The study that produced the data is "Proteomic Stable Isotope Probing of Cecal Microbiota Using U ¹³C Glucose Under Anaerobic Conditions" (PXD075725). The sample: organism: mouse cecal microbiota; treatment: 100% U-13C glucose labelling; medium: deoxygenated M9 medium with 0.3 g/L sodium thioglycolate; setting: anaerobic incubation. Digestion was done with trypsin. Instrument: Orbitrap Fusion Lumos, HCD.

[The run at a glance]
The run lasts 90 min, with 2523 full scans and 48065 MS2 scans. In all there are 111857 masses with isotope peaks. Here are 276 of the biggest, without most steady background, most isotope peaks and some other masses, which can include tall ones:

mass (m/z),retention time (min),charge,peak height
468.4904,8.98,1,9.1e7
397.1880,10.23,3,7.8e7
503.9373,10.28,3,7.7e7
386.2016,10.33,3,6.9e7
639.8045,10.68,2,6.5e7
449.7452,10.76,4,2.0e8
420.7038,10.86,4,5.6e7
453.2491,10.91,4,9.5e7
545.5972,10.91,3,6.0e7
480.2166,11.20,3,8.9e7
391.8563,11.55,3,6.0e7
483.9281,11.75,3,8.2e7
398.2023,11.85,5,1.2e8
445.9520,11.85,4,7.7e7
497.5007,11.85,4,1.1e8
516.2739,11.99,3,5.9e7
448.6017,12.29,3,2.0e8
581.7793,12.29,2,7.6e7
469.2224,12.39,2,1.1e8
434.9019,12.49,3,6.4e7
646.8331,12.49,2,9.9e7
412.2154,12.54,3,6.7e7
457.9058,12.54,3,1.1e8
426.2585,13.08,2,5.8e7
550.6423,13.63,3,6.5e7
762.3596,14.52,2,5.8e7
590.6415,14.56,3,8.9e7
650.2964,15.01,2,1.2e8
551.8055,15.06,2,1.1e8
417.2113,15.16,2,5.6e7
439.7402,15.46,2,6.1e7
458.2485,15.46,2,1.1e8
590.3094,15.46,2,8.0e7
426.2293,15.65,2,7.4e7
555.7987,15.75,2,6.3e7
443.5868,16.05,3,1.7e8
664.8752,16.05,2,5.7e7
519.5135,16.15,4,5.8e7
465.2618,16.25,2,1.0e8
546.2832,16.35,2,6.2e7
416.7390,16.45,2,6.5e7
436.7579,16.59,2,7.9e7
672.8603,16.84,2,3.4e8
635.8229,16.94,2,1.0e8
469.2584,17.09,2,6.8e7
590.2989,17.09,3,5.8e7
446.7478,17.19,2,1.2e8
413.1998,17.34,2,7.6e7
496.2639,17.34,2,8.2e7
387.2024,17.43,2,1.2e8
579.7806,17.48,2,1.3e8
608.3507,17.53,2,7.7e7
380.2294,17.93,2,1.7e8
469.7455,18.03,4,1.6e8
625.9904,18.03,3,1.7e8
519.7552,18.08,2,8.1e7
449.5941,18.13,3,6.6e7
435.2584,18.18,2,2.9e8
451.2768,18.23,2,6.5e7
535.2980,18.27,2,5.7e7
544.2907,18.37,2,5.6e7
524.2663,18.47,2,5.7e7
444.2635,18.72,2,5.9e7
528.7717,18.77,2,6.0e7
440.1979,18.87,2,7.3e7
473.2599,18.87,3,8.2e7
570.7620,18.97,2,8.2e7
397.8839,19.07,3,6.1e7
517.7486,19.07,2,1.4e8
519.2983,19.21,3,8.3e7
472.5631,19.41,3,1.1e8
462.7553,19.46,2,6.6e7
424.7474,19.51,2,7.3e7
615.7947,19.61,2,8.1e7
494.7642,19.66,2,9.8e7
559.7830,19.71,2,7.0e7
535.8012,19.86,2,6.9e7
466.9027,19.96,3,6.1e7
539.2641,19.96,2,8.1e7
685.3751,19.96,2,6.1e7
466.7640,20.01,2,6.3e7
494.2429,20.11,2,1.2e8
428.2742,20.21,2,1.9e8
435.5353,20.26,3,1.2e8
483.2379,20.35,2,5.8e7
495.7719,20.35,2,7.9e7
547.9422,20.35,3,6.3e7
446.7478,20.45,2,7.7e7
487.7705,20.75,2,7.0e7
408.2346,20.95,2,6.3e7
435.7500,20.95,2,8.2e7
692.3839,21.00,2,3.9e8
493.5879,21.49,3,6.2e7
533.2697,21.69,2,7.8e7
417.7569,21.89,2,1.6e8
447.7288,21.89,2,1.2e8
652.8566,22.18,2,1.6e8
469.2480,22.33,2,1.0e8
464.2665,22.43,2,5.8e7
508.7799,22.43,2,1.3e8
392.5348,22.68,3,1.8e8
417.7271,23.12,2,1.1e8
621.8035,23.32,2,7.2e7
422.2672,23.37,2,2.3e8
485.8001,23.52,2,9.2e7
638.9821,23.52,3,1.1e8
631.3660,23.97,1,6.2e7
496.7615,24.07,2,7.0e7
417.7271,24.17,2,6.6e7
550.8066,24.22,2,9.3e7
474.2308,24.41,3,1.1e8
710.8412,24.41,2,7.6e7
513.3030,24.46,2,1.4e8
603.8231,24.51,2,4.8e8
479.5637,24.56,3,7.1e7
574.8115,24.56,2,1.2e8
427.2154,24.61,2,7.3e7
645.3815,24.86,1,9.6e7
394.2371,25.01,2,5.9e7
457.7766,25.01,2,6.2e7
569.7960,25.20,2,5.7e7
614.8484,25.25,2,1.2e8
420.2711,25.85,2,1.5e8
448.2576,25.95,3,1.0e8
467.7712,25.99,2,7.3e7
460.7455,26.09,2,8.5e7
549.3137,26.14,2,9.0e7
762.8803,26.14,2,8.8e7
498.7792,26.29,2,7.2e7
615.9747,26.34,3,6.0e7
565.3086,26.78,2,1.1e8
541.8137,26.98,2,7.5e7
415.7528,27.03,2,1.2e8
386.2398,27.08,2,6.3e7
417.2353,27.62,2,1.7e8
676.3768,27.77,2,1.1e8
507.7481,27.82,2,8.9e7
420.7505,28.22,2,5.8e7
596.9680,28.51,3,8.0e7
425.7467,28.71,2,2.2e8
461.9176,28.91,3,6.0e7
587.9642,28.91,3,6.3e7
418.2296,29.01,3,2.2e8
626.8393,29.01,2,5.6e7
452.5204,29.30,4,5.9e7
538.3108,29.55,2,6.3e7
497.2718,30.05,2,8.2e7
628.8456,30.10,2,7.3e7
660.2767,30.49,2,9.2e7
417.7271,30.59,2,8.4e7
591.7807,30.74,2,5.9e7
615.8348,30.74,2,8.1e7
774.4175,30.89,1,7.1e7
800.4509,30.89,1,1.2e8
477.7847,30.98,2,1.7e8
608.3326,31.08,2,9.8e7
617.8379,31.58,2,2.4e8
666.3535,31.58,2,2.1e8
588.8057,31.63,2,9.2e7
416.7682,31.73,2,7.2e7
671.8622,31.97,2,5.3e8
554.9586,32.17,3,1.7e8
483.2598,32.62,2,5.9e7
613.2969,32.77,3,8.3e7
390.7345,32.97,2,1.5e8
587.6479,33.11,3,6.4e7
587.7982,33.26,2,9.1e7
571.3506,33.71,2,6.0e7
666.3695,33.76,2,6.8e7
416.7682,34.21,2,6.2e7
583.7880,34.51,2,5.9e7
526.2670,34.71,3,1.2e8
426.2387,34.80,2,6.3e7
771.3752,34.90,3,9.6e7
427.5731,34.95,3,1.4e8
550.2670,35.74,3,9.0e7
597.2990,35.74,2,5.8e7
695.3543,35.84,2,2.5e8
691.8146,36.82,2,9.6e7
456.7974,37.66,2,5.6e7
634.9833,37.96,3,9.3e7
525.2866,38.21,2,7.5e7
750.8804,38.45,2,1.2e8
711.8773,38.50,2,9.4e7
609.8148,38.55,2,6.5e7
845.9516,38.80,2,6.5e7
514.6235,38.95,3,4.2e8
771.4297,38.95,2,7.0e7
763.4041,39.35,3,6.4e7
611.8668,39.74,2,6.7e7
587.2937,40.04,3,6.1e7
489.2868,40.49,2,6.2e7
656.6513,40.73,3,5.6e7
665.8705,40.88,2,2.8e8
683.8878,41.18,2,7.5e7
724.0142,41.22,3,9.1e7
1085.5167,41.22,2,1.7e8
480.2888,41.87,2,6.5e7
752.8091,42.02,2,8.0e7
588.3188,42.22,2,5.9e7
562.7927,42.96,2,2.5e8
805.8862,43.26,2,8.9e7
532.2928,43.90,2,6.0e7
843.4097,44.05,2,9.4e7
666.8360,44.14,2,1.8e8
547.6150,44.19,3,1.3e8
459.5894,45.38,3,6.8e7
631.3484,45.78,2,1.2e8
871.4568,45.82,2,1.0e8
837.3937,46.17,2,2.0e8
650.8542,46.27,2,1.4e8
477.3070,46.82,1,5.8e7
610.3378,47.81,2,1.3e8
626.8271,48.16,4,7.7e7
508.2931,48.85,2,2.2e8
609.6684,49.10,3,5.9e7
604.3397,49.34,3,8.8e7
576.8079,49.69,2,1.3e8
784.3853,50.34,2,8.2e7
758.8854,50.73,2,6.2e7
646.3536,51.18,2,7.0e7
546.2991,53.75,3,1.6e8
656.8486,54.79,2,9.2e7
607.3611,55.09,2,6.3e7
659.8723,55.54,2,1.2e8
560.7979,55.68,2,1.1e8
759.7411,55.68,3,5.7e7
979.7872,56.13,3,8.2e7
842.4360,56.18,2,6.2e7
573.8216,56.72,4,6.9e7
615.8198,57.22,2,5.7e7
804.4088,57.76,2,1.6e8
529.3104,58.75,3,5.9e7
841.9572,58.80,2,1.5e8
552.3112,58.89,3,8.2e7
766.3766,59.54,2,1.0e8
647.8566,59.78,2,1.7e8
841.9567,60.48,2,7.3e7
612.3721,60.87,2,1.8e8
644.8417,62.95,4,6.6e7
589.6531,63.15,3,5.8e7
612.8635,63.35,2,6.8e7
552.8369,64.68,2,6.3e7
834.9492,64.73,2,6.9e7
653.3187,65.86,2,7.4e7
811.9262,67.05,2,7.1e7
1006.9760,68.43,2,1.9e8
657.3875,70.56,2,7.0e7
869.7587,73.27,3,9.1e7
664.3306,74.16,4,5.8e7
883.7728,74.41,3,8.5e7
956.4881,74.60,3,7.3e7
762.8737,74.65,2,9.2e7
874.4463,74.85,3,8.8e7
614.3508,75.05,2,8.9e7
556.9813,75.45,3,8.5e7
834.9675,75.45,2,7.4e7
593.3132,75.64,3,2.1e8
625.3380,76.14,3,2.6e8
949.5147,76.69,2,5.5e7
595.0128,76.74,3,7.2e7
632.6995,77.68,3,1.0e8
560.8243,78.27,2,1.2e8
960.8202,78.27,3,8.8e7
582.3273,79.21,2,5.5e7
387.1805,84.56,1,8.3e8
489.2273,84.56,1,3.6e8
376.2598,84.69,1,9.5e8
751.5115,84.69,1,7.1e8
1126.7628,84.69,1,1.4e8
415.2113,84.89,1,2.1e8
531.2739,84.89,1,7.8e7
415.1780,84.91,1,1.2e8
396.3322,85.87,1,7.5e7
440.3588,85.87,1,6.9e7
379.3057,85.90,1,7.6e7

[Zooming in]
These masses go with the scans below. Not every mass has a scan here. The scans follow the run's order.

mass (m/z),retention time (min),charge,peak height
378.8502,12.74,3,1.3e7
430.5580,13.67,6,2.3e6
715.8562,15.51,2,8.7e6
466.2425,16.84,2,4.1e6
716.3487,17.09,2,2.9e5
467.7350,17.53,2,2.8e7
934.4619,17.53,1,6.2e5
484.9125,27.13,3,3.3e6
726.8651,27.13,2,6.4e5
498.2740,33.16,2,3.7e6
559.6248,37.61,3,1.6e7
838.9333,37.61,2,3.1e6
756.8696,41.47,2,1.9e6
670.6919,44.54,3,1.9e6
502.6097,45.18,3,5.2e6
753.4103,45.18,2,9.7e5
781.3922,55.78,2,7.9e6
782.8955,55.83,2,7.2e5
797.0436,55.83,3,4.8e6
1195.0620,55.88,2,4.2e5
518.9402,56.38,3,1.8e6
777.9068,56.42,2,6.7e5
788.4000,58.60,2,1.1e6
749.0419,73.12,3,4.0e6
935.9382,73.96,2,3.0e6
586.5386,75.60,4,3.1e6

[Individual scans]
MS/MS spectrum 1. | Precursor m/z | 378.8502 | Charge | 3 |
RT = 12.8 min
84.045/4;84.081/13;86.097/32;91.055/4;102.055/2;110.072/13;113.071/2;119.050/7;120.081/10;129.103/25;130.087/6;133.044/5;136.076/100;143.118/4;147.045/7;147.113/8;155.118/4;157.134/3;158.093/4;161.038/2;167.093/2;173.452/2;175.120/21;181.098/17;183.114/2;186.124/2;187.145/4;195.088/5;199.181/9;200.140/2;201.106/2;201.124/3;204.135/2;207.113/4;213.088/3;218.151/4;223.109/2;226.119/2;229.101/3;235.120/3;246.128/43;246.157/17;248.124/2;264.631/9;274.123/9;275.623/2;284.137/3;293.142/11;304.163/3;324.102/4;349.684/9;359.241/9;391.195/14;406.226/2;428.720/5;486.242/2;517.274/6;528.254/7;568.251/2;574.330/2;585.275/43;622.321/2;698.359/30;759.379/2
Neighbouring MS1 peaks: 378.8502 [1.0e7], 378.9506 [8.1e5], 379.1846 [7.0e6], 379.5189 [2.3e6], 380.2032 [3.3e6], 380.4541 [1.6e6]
Likeliest peptide: YC(cam)IIGHSER
Confidence: 99%
Also possible: n/a
What each peak is: 84.045 Imm-E-18 | 86.097 Imm-L/I | 102.055 Imm-E | 110.072 Imm-H | 133.044 Imm-C(cam) | 136.076 Imm-Y | 158.093 y1-17 | 167.093 int(GH-28) | 175.120 y1 | 195.088 int(GH) | 246.128 int(C(cam)I-28) | 264.631 y4^2 | 274.123 int(C(cam)I) | 284.137 y5-18^2 | 293.142 y5^2 | 304.163 y2 | 324.102 b2 | 349.684 y6^2 | 391.195 y3 | 406.226 y7^2 | 486.242 y8^2 | 528.254 y4 | 568.251 y5-17 | 585.275 y5 | 698.359 y6

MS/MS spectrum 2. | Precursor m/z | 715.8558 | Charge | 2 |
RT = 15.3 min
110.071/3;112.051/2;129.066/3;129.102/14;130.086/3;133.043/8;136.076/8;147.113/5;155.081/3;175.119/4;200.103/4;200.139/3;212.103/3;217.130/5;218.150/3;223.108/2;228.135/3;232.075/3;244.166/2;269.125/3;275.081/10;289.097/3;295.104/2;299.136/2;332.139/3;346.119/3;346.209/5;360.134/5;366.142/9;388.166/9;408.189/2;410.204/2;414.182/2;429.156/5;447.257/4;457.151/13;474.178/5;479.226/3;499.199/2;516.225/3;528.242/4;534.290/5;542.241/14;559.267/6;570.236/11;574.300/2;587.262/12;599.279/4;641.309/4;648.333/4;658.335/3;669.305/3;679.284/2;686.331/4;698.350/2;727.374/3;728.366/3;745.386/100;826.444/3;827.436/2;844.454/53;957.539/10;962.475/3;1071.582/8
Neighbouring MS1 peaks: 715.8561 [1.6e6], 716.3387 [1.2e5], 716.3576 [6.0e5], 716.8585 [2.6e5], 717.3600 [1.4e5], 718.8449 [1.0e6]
Likeliest peptide: AGAC(cam)NIVPNSTGAAK
Confidence: 99%
Also possible: n/a
What each peak is: 129.066 b2 | 129.102 y1-18 | 130.086 y1-17 | 133.043 Imm-C(cam) | 147.113 y1 | 200.103 b3 | 200.139 y2-18 | 212.103 int(PN) | 218.150 y2 | 228.135 int(NI) | 232.075 int(AC(cam)) | 275.081 int(C(cam)N) | 289.097 int(GAC(cam)) | 299.136 int(PNS) | 332.139 a4 | 346.119 int(AC(cam)N) | 346.209 y4 | 360.134 b4 | 388.166 int(C(cam)NI) | 447.257 y5 | 457.151 b5-17 | 474.178 b5 | 528.242 int(PNSTGA) | 534.290 y6 | 559.267 a6 | 570.236 b6-17 | 587.262 b6 | 648.333 y7 | 658.335 a7 | 669.305 b7-17 | 686.331 b7 | 727.374 y8-18 | 728.366 y8-17 | 745.386 y8 | 826.444 y9-18 | 844.454 y9 | 957.539 y10 | 1071.582 y11

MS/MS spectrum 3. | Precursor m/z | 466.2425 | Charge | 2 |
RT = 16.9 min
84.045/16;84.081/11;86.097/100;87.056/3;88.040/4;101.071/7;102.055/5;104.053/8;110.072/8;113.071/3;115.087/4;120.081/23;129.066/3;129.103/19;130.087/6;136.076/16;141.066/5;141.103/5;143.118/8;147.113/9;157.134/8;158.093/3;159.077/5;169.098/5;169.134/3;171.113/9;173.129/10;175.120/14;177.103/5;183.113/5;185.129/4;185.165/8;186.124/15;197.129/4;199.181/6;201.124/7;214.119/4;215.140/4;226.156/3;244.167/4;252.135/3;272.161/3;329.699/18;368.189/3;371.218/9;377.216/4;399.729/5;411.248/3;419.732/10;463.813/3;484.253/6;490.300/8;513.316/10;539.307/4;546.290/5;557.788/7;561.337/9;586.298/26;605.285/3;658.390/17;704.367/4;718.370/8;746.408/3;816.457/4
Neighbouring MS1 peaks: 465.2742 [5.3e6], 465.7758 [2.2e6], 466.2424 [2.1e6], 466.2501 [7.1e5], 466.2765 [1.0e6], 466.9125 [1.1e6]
Likeliest peptide: unassigned
A peptide near this m/z would explain some peaks: LGTPAITTR, 2+, precursor 465.27. Ions: 171.113 b2 | 175.120 y1 | 272.161 b3 | 377.216 y3 | 490.300 y4 | 561.337 y5 | 658.390 y6 | 816.457 y8

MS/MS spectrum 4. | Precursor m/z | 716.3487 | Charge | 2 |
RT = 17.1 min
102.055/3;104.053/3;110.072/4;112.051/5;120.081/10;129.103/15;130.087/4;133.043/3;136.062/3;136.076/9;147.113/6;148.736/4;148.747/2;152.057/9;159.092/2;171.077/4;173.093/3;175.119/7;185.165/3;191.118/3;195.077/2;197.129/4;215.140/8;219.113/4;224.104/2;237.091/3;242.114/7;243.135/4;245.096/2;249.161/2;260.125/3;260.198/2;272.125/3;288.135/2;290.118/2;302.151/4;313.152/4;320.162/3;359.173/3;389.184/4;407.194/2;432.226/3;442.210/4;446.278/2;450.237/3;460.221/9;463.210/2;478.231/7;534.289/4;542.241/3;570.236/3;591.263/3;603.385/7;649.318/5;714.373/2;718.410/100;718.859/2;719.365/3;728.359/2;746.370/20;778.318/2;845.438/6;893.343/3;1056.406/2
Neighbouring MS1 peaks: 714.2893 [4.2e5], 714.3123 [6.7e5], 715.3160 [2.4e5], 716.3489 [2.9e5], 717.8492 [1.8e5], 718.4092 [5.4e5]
Compared with scan 2, this peptide measures about 0.99 Da heavier. Recurring here: scan 2's y1 and y6. Shifted by that mass: that scan's y7 to 649.318, y8 to 746.370, y9 to 845.438.
Likeliest peptide: AGAC(cam)NIVPN(deam)STGAAK
Confidence: 90%
Also possible: n/a
What each peak is: 129.103 y1-18 | 130.087 y1-17 | 133.043 Imm-C(cam) | 147.113 y1 | 534.289 y6 | 570.236 b6-17 | 649.318 y7 | 728.359 y8-18 | 746.370 y8 | 845.438 y9

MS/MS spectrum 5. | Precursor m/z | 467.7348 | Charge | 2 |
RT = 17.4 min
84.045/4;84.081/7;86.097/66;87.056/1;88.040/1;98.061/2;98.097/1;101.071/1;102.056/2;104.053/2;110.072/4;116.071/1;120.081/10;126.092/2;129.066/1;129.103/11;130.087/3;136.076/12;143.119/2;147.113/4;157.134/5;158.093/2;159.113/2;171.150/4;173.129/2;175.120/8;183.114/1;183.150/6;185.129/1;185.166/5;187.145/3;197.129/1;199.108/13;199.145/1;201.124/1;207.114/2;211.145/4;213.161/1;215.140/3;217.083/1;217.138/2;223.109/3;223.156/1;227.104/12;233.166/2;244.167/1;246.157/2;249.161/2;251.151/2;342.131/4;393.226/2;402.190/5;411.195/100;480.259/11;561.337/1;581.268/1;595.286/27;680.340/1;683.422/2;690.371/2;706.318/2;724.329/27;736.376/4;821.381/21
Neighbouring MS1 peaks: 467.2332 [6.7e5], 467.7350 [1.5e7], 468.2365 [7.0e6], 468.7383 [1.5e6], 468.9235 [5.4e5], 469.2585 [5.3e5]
Likeliest peptide: IPEDSFAR
Confidence: 99%
Also possible: n/a
What each peak is: 84.045 Imm-E-18 | 86.097 Imm-L/I | 88.040 Imm-D | 102.056 Imm-E | 120.081 Imm-F | 158.093 y1-17 | 175.120 y1 | 183.150 a2 | 199.108 int(PE-28) | 211.145 b2 | 227.104 int(PE) | 246.157 y2 | 342.131 int(PED) | 393.226 y3 | 402.190 y7-18^2 | 411.195 y7^2 | 480.259 y4 | 595.286 y5 | 706.318 y6-18 | 724.329 y6 | 821.381 y7

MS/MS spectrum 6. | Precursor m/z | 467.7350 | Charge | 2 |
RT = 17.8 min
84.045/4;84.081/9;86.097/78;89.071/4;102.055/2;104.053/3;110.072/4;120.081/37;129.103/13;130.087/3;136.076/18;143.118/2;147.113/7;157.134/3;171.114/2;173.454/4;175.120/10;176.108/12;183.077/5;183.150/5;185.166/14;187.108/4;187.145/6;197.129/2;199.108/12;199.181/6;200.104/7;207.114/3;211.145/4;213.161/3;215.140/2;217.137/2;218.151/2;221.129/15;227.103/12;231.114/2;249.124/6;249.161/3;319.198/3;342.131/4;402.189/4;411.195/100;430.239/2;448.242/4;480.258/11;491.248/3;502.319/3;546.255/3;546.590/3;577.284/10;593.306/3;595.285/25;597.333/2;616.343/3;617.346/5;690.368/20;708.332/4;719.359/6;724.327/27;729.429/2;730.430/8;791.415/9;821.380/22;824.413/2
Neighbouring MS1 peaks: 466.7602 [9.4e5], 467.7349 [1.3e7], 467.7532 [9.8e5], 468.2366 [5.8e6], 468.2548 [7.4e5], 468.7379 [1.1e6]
The same precursor as scan 5 and at about the same time. The peaks in common include scan 5's b2, y1, y4, y5, y6, y7 and y7^2.
Likeliest peptide: IPEDSFAR
Confidence: 98%
Also possible: n/a
What each peak is: 84.045 Imm-E-18 | 86.097 Imm-L/I | 102.055 Imm-E | 120.081 Imm-F | 175.120 y1 | 183.150 a2 | 199.108 int(PE-28) | 211.145 b2 | 227.103 int(PE) | 342.131 int(PED) | 402.189 y7-18^2 | 411.195 y7^2 | 480.258 y4 | 595.285 y5 | 724.327 y6 | 821.380 y7

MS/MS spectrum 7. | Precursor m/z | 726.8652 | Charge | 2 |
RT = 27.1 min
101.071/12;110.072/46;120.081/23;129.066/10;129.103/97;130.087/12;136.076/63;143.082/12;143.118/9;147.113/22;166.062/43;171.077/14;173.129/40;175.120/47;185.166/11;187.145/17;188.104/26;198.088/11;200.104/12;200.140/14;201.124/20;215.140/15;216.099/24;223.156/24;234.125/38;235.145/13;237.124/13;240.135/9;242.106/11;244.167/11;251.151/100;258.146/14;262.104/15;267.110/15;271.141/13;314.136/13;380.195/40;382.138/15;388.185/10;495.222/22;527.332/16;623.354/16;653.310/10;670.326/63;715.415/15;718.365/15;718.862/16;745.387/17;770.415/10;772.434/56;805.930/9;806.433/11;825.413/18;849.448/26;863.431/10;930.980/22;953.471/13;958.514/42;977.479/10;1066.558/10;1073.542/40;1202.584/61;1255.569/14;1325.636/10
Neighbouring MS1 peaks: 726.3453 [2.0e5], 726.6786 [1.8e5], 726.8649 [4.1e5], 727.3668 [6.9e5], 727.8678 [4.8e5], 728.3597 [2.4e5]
Likeliest peptide: IHEDWGSTPAAIR
Confidence: 99%
Also possible: n/a
What each peak is: 110.072 Imm-H | 175.120 y1 | 223.156 a2 | 240.135 int(PAA) | 251.151 b2 | 380.195 b3 | 382.138 int(HED) | 495.222 b4 | 527.332 y5 | 670.326 y12^2 | 715.415 y7 | 772.434 y8 | 958.514 y9 | 1073.542 y10 | 1202.584 y11

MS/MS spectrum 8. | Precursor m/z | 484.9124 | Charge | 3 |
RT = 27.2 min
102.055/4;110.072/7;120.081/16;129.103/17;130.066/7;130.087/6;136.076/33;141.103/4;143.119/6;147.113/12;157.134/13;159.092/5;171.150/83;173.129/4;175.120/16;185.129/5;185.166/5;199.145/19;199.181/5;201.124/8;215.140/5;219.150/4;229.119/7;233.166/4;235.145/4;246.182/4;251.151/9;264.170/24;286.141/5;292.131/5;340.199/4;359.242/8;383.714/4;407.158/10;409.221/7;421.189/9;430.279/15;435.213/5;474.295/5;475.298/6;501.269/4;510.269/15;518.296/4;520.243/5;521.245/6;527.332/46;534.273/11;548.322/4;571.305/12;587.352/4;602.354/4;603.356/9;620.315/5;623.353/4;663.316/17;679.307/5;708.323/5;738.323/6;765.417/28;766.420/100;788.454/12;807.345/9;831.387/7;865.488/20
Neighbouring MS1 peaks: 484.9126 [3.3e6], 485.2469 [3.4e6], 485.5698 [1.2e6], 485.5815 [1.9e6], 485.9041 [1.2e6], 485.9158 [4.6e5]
Same neutral mass as scan 7, in a different charge state and at about the same time. The peaks in common include that scan's b2, y1 and y5.
Likeliest peptide: IHEDWGSTPAAIR
Confidence: 99%
Also possible: n/a
What each peak is: 102.055 Imm-E | 110.072 Imm-H | 159.092 Imm-W | 175.120 y1 | 251.151 b2 | 264.170 y5^2 | 359.242 y3 | 430.279 y4 | 527.332 y5 | 738.323 b6 | 807.345 b7-18

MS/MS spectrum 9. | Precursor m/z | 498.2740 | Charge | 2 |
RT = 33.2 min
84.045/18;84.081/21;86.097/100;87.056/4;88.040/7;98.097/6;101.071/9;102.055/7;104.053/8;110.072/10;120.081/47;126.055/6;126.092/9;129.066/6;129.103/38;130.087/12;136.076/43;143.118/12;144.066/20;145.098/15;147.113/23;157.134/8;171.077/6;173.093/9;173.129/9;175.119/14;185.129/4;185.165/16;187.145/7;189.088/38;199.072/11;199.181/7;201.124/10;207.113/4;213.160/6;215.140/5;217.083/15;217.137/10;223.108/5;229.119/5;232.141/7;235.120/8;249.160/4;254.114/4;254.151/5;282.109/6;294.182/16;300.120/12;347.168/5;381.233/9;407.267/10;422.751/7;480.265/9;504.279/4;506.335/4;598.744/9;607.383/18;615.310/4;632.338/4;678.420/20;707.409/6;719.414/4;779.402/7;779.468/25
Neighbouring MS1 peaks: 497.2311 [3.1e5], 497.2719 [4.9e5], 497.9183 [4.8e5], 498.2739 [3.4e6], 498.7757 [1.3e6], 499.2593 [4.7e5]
Likeliest peptide: DTTATVLFK
Confidence: 99%
Also possible: n/a
What each peak is: 84.081 Imm-K-17 | 86.097 Imm-L/I | 88.040 a1 | 120.081 Imm-F | 129.103 y1-18 | 130.087 y1-17 | 145.098 int(TA-28) | 147.113 y1 | 173.093 int(TA) | 173.129 int(TV-28) | 185.165 int(VL-28) | 189.088 a2 | 199.072 b2-18 | 201.124 int(TV) | 213.160 int(VL) | 217.083 b2 | 294.182 y2 | 300.120 b3-18 | 381.233 y7-18^2 | 407.267 y3 | 506.335 y4 | 607.383 y5 | 678.420 y6 | 779.468 y7

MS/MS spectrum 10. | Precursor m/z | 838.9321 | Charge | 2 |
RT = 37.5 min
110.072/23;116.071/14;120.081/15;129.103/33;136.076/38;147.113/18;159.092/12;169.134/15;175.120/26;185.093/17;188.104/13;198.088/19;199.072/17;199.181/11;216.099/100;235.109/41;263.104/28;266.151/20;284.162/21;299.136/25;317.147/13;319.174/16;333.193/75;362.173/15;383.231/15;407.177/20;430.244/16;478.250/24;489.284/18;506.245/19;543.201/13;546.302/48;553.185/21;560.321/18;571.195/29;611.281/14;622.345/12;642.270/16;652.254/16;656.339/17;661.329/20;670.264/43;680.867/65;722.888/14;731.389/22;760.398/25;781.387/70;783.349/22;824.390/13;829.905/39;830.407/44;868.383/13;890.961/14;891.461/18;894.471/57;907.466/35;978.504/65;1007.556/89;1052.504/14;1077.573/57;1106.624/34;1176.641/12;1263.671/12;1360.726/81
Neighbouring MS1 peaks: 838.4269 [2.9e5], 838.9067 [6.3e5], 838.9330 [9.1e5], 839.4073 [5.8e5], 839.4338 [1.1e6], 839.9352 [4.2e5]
Likeliest peptide: NTTPSVVAFVDGGERK
Confidence: 99%
Also possible: n/a
What each peak is: 120.081 Imm-F | 129.103 y1-18 | 147.113 y1 | 185.093 int(PS) | 188.104 a2 | 198.088 b2-18 | 199.072 b2-17 | 216.099 b2 | 266.151 int(PSV-18) | 284.162 int(PSV) | 299.136 b3-18 | 317.147 b3 | 362.173 int(FVD) | 383.231 int(PSVV) | 489.284 y4 | 546.302 y5 | 661.329 y6 | 680.867 y13^2 | 731.389 y14^2 | 760.398 y7 | 907.466 y8 | 978.504 y9 | 1077.573 y10 | 1176.641 y11 | 1263.671 y12 | 1360.726 y13
Probably mixed in: ESGC(cam)HVIIGLYEGSR, 2+, precursor 838.91. Ions: 175.120 y1 | 319.174 y3 | 571.195 b5 | 611.281 y5 | 670.264 b6 | 781.387 y7 | 783.349 b7 | 894.471 y8 | 1007.556 y9 | 1106.624 y10

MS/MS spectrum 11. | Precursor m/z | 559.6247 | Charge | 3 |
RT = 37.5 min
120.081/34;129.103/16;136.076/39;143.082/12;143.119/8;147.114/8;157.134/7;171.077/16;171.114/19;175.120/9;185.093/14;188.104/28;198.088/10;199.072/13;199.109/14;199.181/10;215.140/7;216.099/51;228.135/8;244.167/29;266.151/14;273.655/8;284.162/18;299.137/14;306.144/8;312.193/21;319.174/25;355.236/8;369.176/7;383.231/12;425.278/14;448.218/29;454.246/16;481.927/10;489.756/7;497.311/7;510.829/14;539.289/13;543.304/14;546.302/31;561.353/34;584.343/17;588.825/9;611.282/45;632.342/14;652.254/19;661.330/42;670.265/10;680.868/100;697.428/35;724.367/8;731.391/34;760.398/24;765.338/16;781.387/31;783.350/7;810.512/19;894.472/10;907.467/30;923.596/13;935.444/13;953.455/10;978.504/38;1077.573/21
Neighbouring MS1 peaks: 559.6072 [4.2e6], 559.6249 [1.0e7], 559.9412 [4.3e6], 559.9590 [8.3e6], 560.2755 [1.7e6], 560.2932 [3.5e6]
The same neutral mass as scan 10, in a different charge state and at about the same time. The peaks in common include scan 10's y5, y6, y7, y8, y9, y10, y13^2 and y14^2.
Likeliest peptide: NTTPSVVAFVDGGERK
Confidence: 99%
Also possible: n/a
What each peak is: 120.081 Imm-F | 129.103 y1-18 | 143.119 int(VA-28) | 147.114 y1 | 171.114 int(VA) | 185.093 int(PS) | 188.104 a2 | 198.088 b2-18 | 199.072 b2-17 | 199.109 int(TP) | 216.099 b2 | 266.151 int(PSV-18) | 273.655 y5^2 | 284.162 int(PSV) | 299.137 b3-18 | 383.231 int(PSVV) | 454.246 y13^3 | 489.756 y9^2 | 539.289 y10^2 | 546.302 y5 | 588.825 y11^2 | 632.342 y12^2 | 661.330 y6 | 680.868 y13^2 | 731.391 y14^2 | 760.398 y7 | 907.467 y8 | 978.504 y9 | 1077.573 y10
Probably mixed in: ESGC(cam)HVIIGLYEGSR, 3+, precursor 559.61. Ions: 175.120 y1 | 319.174 y3 | 448.218 y4 | 611.282 y5 | 670.265 b6 | 724.367 y6 | 781.387 y7 | 783.350 b7 | 894.472 y8 | 953.455 b9

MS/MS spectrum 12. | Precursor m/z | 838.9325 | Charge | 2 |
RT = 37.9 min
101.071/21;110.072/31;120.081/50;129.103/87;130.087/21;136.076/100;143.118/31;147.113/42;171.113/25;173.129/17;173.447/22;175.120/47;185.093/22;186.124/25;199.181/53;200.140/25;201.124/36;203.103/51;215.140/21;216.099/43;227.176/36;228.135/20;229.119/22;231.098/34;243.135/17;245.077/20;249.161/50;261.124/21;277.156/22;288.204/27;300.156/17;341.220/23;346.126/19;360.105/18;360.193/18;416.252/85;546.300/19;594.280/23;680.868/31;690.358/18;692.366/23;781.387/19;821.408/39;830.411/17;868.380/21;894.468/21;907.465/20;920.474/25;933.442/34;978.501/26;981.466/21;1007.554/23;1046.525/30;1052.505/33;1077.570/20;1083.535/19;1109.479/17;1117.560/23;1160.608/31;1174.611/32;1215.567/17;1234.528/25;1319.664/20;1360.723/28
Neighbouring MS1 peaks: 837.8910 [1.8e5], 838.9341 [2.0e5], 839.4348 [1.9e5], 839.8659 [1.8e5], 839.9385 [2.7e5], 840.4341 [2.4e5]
The same precursor as scan 10 and at about the same time. The peaks in common include scan 10's b2, y1, y5, y8, y9, y10, y13 and y13^2.
Likeliest peptide: NTTPSVVAFVDGGERK
Confidence: 90%
Also possible: n/a
What each peak is: 120.081 Imm-F | 129.103 y1-18 | 130.087 y1-17 | 147.113 y1 | 216.099 b2 | 546.300 y5 | 680.868 y13^2 | 907.465 y8 | 978.501 y9 | 1077.570 y10 | 1360.723 y13
Probably mixed in: GLNSSYAIEQDYTGR, 2+, precursor 837.39. Ions: 171.113 b2 | 175.120 y1 | 868.380 y7 | 981.466 y8 | 1052.505 y9 | 1215.567 y10

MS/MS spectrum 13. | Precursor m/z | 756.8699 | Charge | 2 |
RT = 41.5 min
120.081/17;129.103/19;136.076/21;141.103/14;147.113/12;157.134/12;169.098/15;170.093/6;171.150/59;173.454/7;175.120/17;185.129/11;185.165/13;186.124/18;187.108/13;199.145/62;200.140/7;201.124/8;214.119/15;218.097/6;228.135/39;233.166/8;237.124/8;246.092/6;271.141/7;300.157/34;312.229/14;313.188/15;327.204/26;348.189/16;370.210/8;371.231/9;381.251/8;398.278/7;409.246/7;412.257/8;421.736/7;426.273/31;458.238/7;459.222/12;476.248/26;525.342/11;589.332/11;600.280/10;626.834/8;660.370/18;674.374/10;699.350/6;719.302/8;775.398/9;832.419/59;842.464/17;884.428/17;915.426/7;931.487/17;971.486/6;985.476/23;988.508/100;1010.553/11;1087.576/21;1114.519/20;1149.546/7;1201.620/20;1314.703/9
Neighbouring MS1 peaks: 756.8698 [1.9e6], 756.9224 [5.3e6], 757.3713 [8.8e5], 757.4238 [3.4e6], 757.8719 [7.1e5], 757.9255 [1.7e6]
Likeliest peptide: LADVETGQVFYDR
Confidence: 99%
Also possible: n/a
What each peak is: 120.081 Imm-F | 136.076 Imm-Y | 157.134 a2 | 175.120 y1 | 185.129 b2 | 300.157 b3 | 600.280 y4 | 699.350 y5 | 884.428 y7 | 985.476 y8 | 1114.519 y9
Probably mixed in: VVINVGVGDAIQNSK, 2+, precursor 756.92. Ions: 147.113 y1 | 199.145 b2 | 312.229 b3 | 348.189 y3 | 426.273 b4 | 476.248 y4 | 525.342 b5 | 589.332 y5 | 660.370 y6 | 775.398 y7 | 832.419 y8 | 931.487 y9 | 988.508 y10 | 1087.576 y11 | 1201.620 y12 | 1314.703 y13

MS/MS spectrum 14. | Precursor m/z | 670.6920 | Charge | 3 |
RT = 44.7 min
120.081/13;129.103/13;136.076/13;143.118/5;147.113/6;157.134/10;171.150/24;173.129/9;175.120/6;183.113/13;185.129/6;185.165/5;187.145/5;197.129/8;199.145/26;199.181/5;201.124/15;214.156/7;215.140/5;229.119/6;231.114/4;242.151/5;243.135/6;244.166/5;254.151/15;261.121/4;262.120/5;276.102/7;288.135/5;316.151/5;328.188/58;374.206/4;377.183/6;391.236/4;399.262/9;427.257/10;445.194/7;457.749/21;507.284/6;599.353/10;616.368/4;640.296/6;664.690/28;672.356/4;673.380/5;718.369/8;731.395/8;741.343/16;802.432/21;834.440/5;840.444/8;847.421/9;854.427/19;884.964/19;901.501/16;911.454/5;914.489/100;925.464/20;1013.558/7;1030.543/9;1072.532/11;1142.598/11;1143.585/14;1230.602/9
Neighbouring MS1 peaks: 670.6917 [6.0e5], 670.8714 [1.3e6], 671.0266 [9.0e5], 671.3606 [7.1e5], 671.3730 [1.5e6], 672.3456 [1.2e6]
Likeliest peptide: QLTDEQLREAGVAPDLVR
Confidence: 60%
Also possible: n/a
What each peak is: 175.120 y1 | 214.156 a2 | 242.151 b2 | 599.353 y5 | 664.690 parent-18^3 | 834.440 y15^2 | 884.964 y16^2

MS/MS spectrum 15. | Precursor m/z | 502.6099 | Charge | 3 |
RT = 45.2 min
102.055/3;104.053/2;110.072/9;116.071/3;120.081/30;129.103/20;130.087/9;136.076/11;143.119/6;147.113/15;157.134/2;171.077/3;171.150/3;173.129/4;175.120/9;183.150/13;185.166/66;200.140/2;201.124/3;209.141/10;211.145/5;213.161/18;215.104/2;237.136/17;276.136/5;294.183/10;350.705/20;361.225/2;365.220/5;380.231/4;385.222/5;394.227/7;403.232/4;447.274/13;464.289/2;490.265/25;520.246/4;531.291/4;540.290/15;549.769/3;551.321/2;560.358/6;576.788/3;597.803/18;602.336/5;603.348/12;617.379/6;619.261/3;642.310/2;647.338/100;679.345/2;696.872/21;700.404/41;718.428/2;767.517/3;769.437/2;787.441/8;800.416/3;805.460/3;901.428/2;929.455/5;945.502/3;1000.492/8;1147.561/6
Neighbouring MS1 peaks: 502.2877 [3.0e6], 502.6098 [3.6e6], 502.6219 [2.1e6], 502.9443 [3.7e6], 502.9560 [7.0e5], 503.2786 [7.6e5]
Likeliest peptide: LVVDMIRGQEAFK
Confidence: 99%
Also possible: n/a
What each peak is: 102.055 Imm-E | 104.053 Imm-M | 120.081 Imm-F | 129.103 y1-18 | 130.087 y1-17 | 147.113 y1 | 185.166 a2 | 213.161 b2 | 215.104 int(VD) | 294.183 y2 | 365.220 y3 | 540.290 y9^2 | 597.803 y10^2 | 647.338 y11^2 | 679.345 y6 | 696.872 y12^2
Probably mixed in: HVPILGTSPISIDR, 3+, precursor 502.29. Ions: 175.120 y1 | 237.136 b2 | 403.232 y3 | 447.274 b4 | 490.265 y4 | 560.358 b5 | 603.348 y5 | 617.379 b6 | 700.404 y6 | 718.428 b7 | 805.460 b8 | 945.502 y9

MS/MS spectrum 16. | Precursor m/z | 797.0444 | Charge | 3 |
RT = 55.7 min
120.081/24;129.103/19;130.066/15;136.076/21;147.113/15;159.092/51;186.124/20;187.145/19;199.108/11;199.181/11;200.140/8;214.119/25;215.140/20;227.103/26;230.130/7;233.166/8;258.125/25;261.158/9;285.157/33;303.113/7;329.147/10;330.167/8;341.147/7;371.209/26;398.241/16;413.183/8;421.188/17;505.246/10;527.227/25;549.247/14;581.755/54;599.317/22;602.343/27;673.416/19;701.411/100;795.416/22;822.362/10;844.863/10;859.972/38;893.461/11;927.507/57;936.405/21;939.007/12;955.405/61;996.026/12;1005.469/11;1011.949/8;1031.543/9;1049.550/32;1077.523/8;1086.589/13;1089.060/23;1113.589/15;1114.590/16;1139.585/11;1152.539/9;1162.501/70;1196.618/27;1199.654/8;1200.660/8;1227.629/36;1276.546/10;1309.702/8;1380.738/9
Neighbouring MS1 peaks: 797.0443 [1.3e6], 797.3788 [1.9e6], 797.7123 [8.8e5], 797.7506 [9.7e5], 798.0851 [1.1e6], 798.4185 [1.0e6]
Likeliest peptide: RGVAAFVPEWNPENC(cam)IQC(cam)NK
Confidence: 99%
Also possible: n/a
What each peak is: 120.081 Imm-F | 129.103 y1-18 | 147.113 y1 | 159.092 Imm-W | 199.108 int(PE-28) | 227.103 int(PE) | 261.158 y2 | 341.147 int(NPE) | 413.183 int(PEW) | 421.188 y3 | 527.227 int(PEWN) | 549.247 y4 | 581.755 y9^2 | 602.343 b6 | 673.416 a7 | 701.411 b7 | 822.362 y6 | 844.863 y13^2 | 927.507 b9 | 936.405 y7 | 1113.589 b10 | 1114.590 b10 M+1 | 1162.501 y9 | 1227.629 b11 | 1276.546 y10

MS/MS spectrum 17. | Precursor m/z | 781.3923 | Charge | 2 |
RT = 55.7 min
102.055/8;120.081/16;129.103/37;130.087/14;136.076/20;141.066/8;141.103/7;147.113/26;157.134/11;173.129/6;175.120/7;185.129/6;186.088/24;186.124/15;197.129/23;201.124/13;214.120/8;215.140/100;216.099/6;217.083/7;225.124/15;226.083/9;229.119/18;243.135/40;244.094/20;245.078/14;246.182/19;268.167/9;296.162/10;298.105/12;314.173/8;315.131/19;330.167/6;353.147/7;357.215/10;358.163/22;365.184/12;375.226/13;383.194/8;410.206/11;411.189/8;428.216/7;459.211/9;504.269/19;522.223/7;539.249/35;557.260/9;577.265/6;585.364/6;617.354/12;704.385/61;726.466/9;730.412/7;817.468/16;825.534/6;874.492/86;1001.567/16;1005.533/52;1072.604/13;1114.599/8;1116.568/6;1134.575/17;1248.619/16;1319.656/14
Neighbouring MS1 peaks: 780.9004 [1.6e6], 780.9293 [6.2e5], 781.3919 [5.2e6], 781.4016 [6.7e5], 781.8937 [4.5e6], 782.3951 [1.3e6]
Likeliest peptide: ELANEMGISLEEVK
Confidence: 99%
Also possible: n/a
What each peak is: 102.055 a1 | 129.103 y1-18 | 130.087 y1-17 | 147.113 y1 | 157.134 int(LA-28) | 173.129 int(IS-28) | 185.129 int(LA) | 186.088 int(AN) | 201.124 int(IS) | 215.140 a2 | 216.099 int(NE-28) | 225.124 b2-18 | 226.083 int(NE-18) | 243.135 b2 | 244.094 int(NE) | 246.182 y2 | 296.162 b3-18 | 314.173 b3 | 315.131 int(ANE) | 330.167 int(SLE) | 357.215 y3-18 | 375.226 y3 | 410.206 b4-18 | 411.189 b4-17 | 428.216 b4 | 459.211 int(SLEE) | 504.269 y4 | 539.249 b5-18 | 557.260 b5 | 617.354 y5 | 704.385 y6 | 817.468 y7 | 874.492 y8 | 1005.533 y9 | 1116.568 y10-18 | 1134.575 y10 | 1248.619 y11 | 1319.656 y12
Probably mixed in: LDEMAGTIQNDILK, 2+, precursor 780.90. Ions: 229.119 b2 | 358.163 b3 | 730.412 y6 | 1001.567 y9 | 1072.604 y10

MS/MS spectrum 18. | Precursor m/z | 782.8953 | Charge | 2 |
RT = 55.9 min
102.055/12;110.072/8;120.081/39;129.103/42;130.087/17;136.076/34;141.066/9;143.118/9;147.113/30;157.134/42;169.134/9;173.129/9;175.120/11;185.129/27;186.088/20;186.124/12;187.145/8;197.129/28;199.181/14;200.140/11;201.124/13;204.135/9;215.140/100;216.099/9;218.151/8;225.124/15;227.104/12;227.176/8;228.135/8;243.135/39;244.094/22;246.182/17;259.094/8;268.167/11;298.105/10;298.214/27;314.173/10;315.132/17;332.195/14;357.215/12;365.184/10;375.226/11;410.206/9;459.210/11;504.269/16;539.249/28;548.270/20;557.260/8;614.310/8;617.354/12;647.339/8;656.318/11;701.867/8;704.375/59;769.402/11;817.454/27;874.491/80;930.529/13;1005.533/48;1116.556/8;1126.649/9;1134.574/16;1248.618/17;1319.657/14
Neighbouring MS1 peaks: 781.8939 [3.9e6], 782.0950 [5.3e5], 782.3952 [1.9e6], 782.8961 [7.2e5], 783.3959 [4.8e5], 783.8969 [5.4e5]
Likeliest peptide: ELANEMGISLEEVK with an M+3 precursor
Confidence: 99%
Also possible: n/a
What each peak is: 102.055 a1 | 129.103 y1-18 | 130.087 y1-17 | 147.113 y1 | 157.134 int(LA-28) | 173.129 int(IS-28) | 185.129 int(LA) | 186.088 int(AN) | 201.124 int(IS) | 215.140 a2 | 216.099 int(NE-28) | 225.124 b2-18 | 243.135 b2 | 244.094 int(NE) | 246.182 y2 | 259.094 int(EE) | 314.173 b3 | 315.132 int(ANE) | 357.215 y3-18 | 375.226 y3 | 410.206 b4-18 | 459.210 int(SLEE) | 504.269 y4 | 539.249 b5-18 | 557.260 b5 | 617.354 y5 | 874.491 y8 | 1005.533 y9 | 1116.556 y10-18 | 1134.574 y10 | 1248.618 y11 | 1319.657 y12

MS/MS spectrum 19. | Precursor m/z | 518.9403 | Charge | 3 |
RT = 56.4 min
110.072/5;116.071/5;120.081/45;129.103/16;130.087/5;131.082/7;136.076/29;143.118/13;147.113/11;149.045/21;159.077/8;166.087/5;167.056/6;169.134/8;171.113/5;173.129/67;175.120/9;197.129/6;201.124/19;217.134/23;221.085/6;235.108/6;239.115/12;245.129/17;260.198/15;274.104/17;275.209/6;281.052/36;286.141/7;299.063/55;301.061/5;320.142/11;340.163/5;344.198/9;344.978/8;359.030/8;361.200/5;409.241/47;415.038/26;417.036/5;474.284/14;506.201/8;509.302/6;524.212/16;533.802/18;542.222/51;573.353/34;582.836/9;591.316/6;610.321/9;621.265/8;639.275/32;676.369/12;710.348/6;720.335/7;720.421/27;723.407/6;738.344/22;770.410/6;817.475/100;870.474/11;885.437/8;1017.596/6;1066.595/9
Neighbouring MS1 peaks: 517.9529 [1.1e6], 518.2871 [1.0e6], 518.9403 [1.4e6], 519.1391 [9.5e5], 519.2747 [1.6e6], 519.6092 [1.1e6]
Likeliest peptide: THTSDPVPFVIWR
Confidence: 99%
Also possible: n/a
What each peak is: 110.072 Imm-H | 120.081 Imm-F | 169.134 int(PV-28) | 175.120 y1 | 197.129 int(PV) | 217.134 int(PF-28) | 239.115 b2 | 245.129 int(PF) | 320.142 b6^2 | 340.163 b3 | 344.198 int(VPF) | 361.200 y2 | 409.241 y6^2 | 474.284 y3 | 524.212 b5-18 | 542.222 b5 | 573.353 y4 | 621.265 b6-18 | 639.275 b6 | 710.348 a7 | 720.335 b7-18 | 720.421 y5 | 738.344 b7 | 817.475 y6

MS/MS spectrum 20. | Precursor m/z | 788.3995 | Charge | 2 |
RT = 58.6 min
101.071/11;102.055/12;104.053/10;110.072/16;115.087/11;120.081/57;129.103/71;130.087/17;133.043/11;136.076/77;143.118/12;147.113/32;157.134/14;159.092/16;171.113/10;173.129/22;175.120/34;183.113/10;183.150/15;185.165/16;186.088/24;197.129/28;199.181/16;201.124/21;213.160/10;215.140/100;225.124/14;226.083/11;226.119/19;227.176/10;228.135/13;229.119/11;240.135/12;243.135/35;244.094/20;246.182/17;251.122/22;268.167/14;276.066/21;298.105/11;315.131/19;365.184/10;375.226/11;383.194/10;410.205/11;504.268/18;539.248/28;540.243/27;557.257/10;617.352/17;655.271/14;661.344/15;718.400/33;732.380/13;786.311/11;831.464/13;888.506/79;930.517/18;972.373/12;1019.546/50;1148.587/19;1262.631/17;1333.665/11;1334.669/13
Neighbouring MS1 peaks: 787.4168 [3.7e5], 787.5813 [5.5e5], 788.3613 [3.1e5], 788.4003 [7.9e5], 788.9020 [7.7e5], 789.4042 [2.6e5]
Likeliest peptide: no peptide assigned

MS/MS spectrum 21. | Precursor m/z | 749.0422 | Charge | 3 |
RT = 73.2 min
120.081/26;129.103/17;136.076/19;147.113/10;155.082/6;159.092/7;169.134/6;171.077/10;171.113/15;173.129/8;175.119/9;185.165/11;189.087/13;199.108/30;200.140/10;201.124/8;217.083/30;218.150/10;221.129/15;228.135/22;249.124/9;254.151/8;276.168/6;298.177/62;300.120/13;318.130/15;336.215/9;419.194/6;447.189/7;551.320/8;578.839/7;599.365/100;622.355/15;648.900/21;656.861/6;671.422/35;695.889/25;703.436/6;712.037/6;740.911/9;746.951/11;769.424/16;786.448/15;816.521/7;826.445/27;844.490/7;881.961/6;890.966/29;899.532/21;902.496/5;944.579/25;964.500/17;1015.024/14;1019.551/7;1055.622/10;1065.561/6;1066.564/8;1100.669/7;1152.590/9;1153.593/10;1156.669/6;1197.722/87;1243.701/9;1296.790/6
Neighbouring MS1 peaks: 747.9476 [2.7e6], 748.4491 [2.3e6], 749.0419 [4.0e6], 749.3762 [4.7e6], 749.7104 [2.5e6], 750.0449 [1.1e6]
Likeliest peptide: TDTFENFFSTGVIDPAKVTR
Confidence: 99%
Also possible: n/a
What each peak is: 120.081 Imm-F | 175.119 y1 | 189.087 a2 | 217.083 b2 | 276.168 y2 | 300.120 b3-18 | 318.130 b3 | 336.215 y6^2 | 447.189 b4-18 | 578.839 y11^2 | 622.355 y12^2 | 671.422 y6 | 695.889 y13^2 | 769.424 y14^2 | 786.448 y7 | 826.445 y15^2 | 881.961 y16-18^2 | 890.966 y16^2 | 899.532 y8 | 964.500 y17^2 | 1015.024 y18^2 | 1055.622 y10 | 1156.669 y11 | 1243.701 y12

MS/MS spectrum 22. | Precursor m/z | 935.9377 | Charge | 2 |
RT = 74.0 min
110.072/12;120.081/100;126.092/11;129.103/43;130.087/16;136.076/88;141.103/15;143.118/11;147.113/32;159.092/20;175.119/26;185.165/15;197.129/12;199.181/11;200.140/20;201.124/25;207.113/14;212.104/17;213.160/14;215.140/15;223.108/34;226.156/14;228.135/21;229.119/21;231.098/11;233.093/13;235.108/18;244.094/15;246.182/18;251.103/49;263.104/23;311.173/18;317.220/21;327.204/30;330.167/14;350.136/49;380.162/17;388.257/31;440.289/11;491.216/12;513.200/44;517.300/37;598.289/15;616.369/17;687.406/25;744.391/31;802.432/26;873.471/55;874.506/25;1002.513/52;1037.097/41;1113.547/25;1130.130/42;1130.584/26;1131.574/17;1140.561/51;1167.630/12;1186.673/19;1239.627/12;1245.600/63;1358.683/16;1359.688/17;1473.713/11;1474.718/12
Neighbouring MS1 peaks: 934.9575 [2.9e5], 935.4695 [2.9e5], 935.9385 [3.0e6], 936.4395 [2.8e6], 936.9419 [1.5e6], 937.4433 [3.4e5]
Likeliest peptide: YSFDLDQEADAVEAAVK
Confidence: 99%
Also possible: n/a
What each peak is: 120.081 Imm-F | 129.103 y1-18 | 130.087 y1-17 | 136.076 Imm-Y | 147.113 y1 | 201.124 int(DL-28) | 207.113 int(SF-28) | 223.108 a2 | 229.119 int(DL) | 233.093 b2-18 | 235.108 int(SF) | 244.094 int(DQ) | 246.182 y2 | 251.103 b2 | 263.104 int(FD) | 317.220 y3 | 350.136 int(SFD) | 380.162 b3-18 | 388.257 y4 | 491.216 int(FDLD) | 513.200 b4 | 517.300 y5 | 616.369 y6 | 687.406 y7 | 802.432 y8 | 873.471 y9 | 1002.513 y10 | 1113.547 y11-17 | 1245.600 y12 | 1358.683 y13 | 1359.688 y13 M+1 | 1473.713 y14 | 1474.718 y14 M+1

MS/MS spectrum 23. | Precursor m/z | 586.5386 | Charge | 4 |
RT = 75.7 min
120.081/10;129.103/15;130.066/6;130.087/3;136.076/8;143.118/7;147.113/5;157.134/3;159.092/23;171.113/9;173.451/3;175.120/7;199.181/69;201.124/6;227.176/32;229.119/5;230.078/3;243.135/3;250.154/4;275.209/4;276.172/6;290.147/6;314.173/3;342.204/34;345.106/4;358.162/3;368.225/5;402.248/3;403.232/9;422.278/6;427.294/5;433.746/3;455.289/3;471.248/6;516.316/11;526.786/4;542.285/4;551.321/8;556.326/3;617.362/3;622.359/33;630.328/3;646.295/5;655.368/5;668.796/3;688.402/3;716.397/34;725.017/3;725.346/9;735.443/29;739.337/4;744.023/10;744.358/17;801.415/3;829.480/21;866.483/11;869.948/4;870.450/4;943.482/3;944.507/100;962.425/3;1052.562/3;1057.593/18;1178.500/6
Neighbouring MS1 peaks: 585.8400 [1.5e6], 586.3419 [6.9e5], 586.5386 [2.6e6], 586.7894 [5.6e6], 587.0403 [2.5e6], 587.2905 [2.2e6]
Likeliest peptide: LGGDDFDQKVTDWMIAEFKK
Confidence: 99%
Also possible: n/a
What each peak is: 120.081 Imm-F | 129.103 y1-18 | 130.087 y1-17 | 143.118 a2 | 147.113 y1 | 159.092 Imm-W | 171.113 b2 | 230.078 int(GGD) | 275.209 y2 | 314.173 int(IAE) | 345.106 int(GGDD) | 368.225 y6^2 | 422.278 y3 | 433.746 y7^2 | 526.786 y8^2 | 551.321 y4 | 622.359 y5 | 646.295 b12^2 | 725.017 y18^3 | 735.443 y6 | 739.337 b13^2 | 744.023 y19^3 | 744.358 y19^3 M+1 | 866.483 y7 | 869.948 y14^2 | 870.450 y14^2 M+1 | 943.482 y15^2 | 1052.562 y8

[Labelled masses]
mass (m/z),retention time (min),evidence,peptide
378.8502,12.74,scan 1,YC(cam)IIGHSER
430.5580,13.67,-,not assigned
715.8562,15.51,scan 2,AGAC(cam)NIVPNSTGAAK
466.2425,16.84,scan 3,not assigned
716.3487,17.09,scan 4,AGAC(cam)NIVPN(deam)STGAAK
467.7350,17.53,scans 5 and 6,IPEDSFAR
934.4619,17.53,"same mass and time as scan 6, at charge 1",IPEDSFAR
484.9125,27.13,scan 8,IHEDWGSTPAAIR
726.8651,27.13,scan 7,IHEDWGSTPAAIR
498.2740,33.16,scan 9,DTTATVLFK
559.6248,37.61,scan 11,NTTPSVVAFVDGGERK
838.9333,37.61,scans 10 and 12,NTTPSVVAFVDGGERK
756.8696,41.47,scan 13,LADVETGQVFYDR
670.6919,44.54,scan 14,QLTDEQLREAGVAPDLVR (uncertain)
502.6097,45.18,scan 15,LVVDMIRGQEAFK
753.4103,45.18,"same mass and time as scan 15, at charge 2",LVVDMIRGQEAFK
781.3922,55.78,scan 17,ELANEMGISLEEVK
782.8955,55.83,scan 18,ELANEMGISLEEVK with an M+3 precursor
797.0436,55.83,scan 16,RGVAAFVPEWNPENC(cam)IQC(cam)NK
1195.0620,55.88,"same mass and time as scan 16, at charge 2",RGVAAFVPEWNPENC(cam)IQC(cam)NK
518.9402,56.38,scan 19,THTSDPVPFVIWR
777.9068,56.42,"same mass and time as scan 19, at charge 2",THTSDPVPFVIWR
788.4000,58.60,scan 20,not assigned
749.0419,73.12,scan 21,TDTFENFFSTGVIDPAKVTR
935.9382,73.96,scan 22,YSFDLDQEADAVEAAVK
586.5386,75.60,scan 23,LGGDDFDQKVTDWMIAEFKK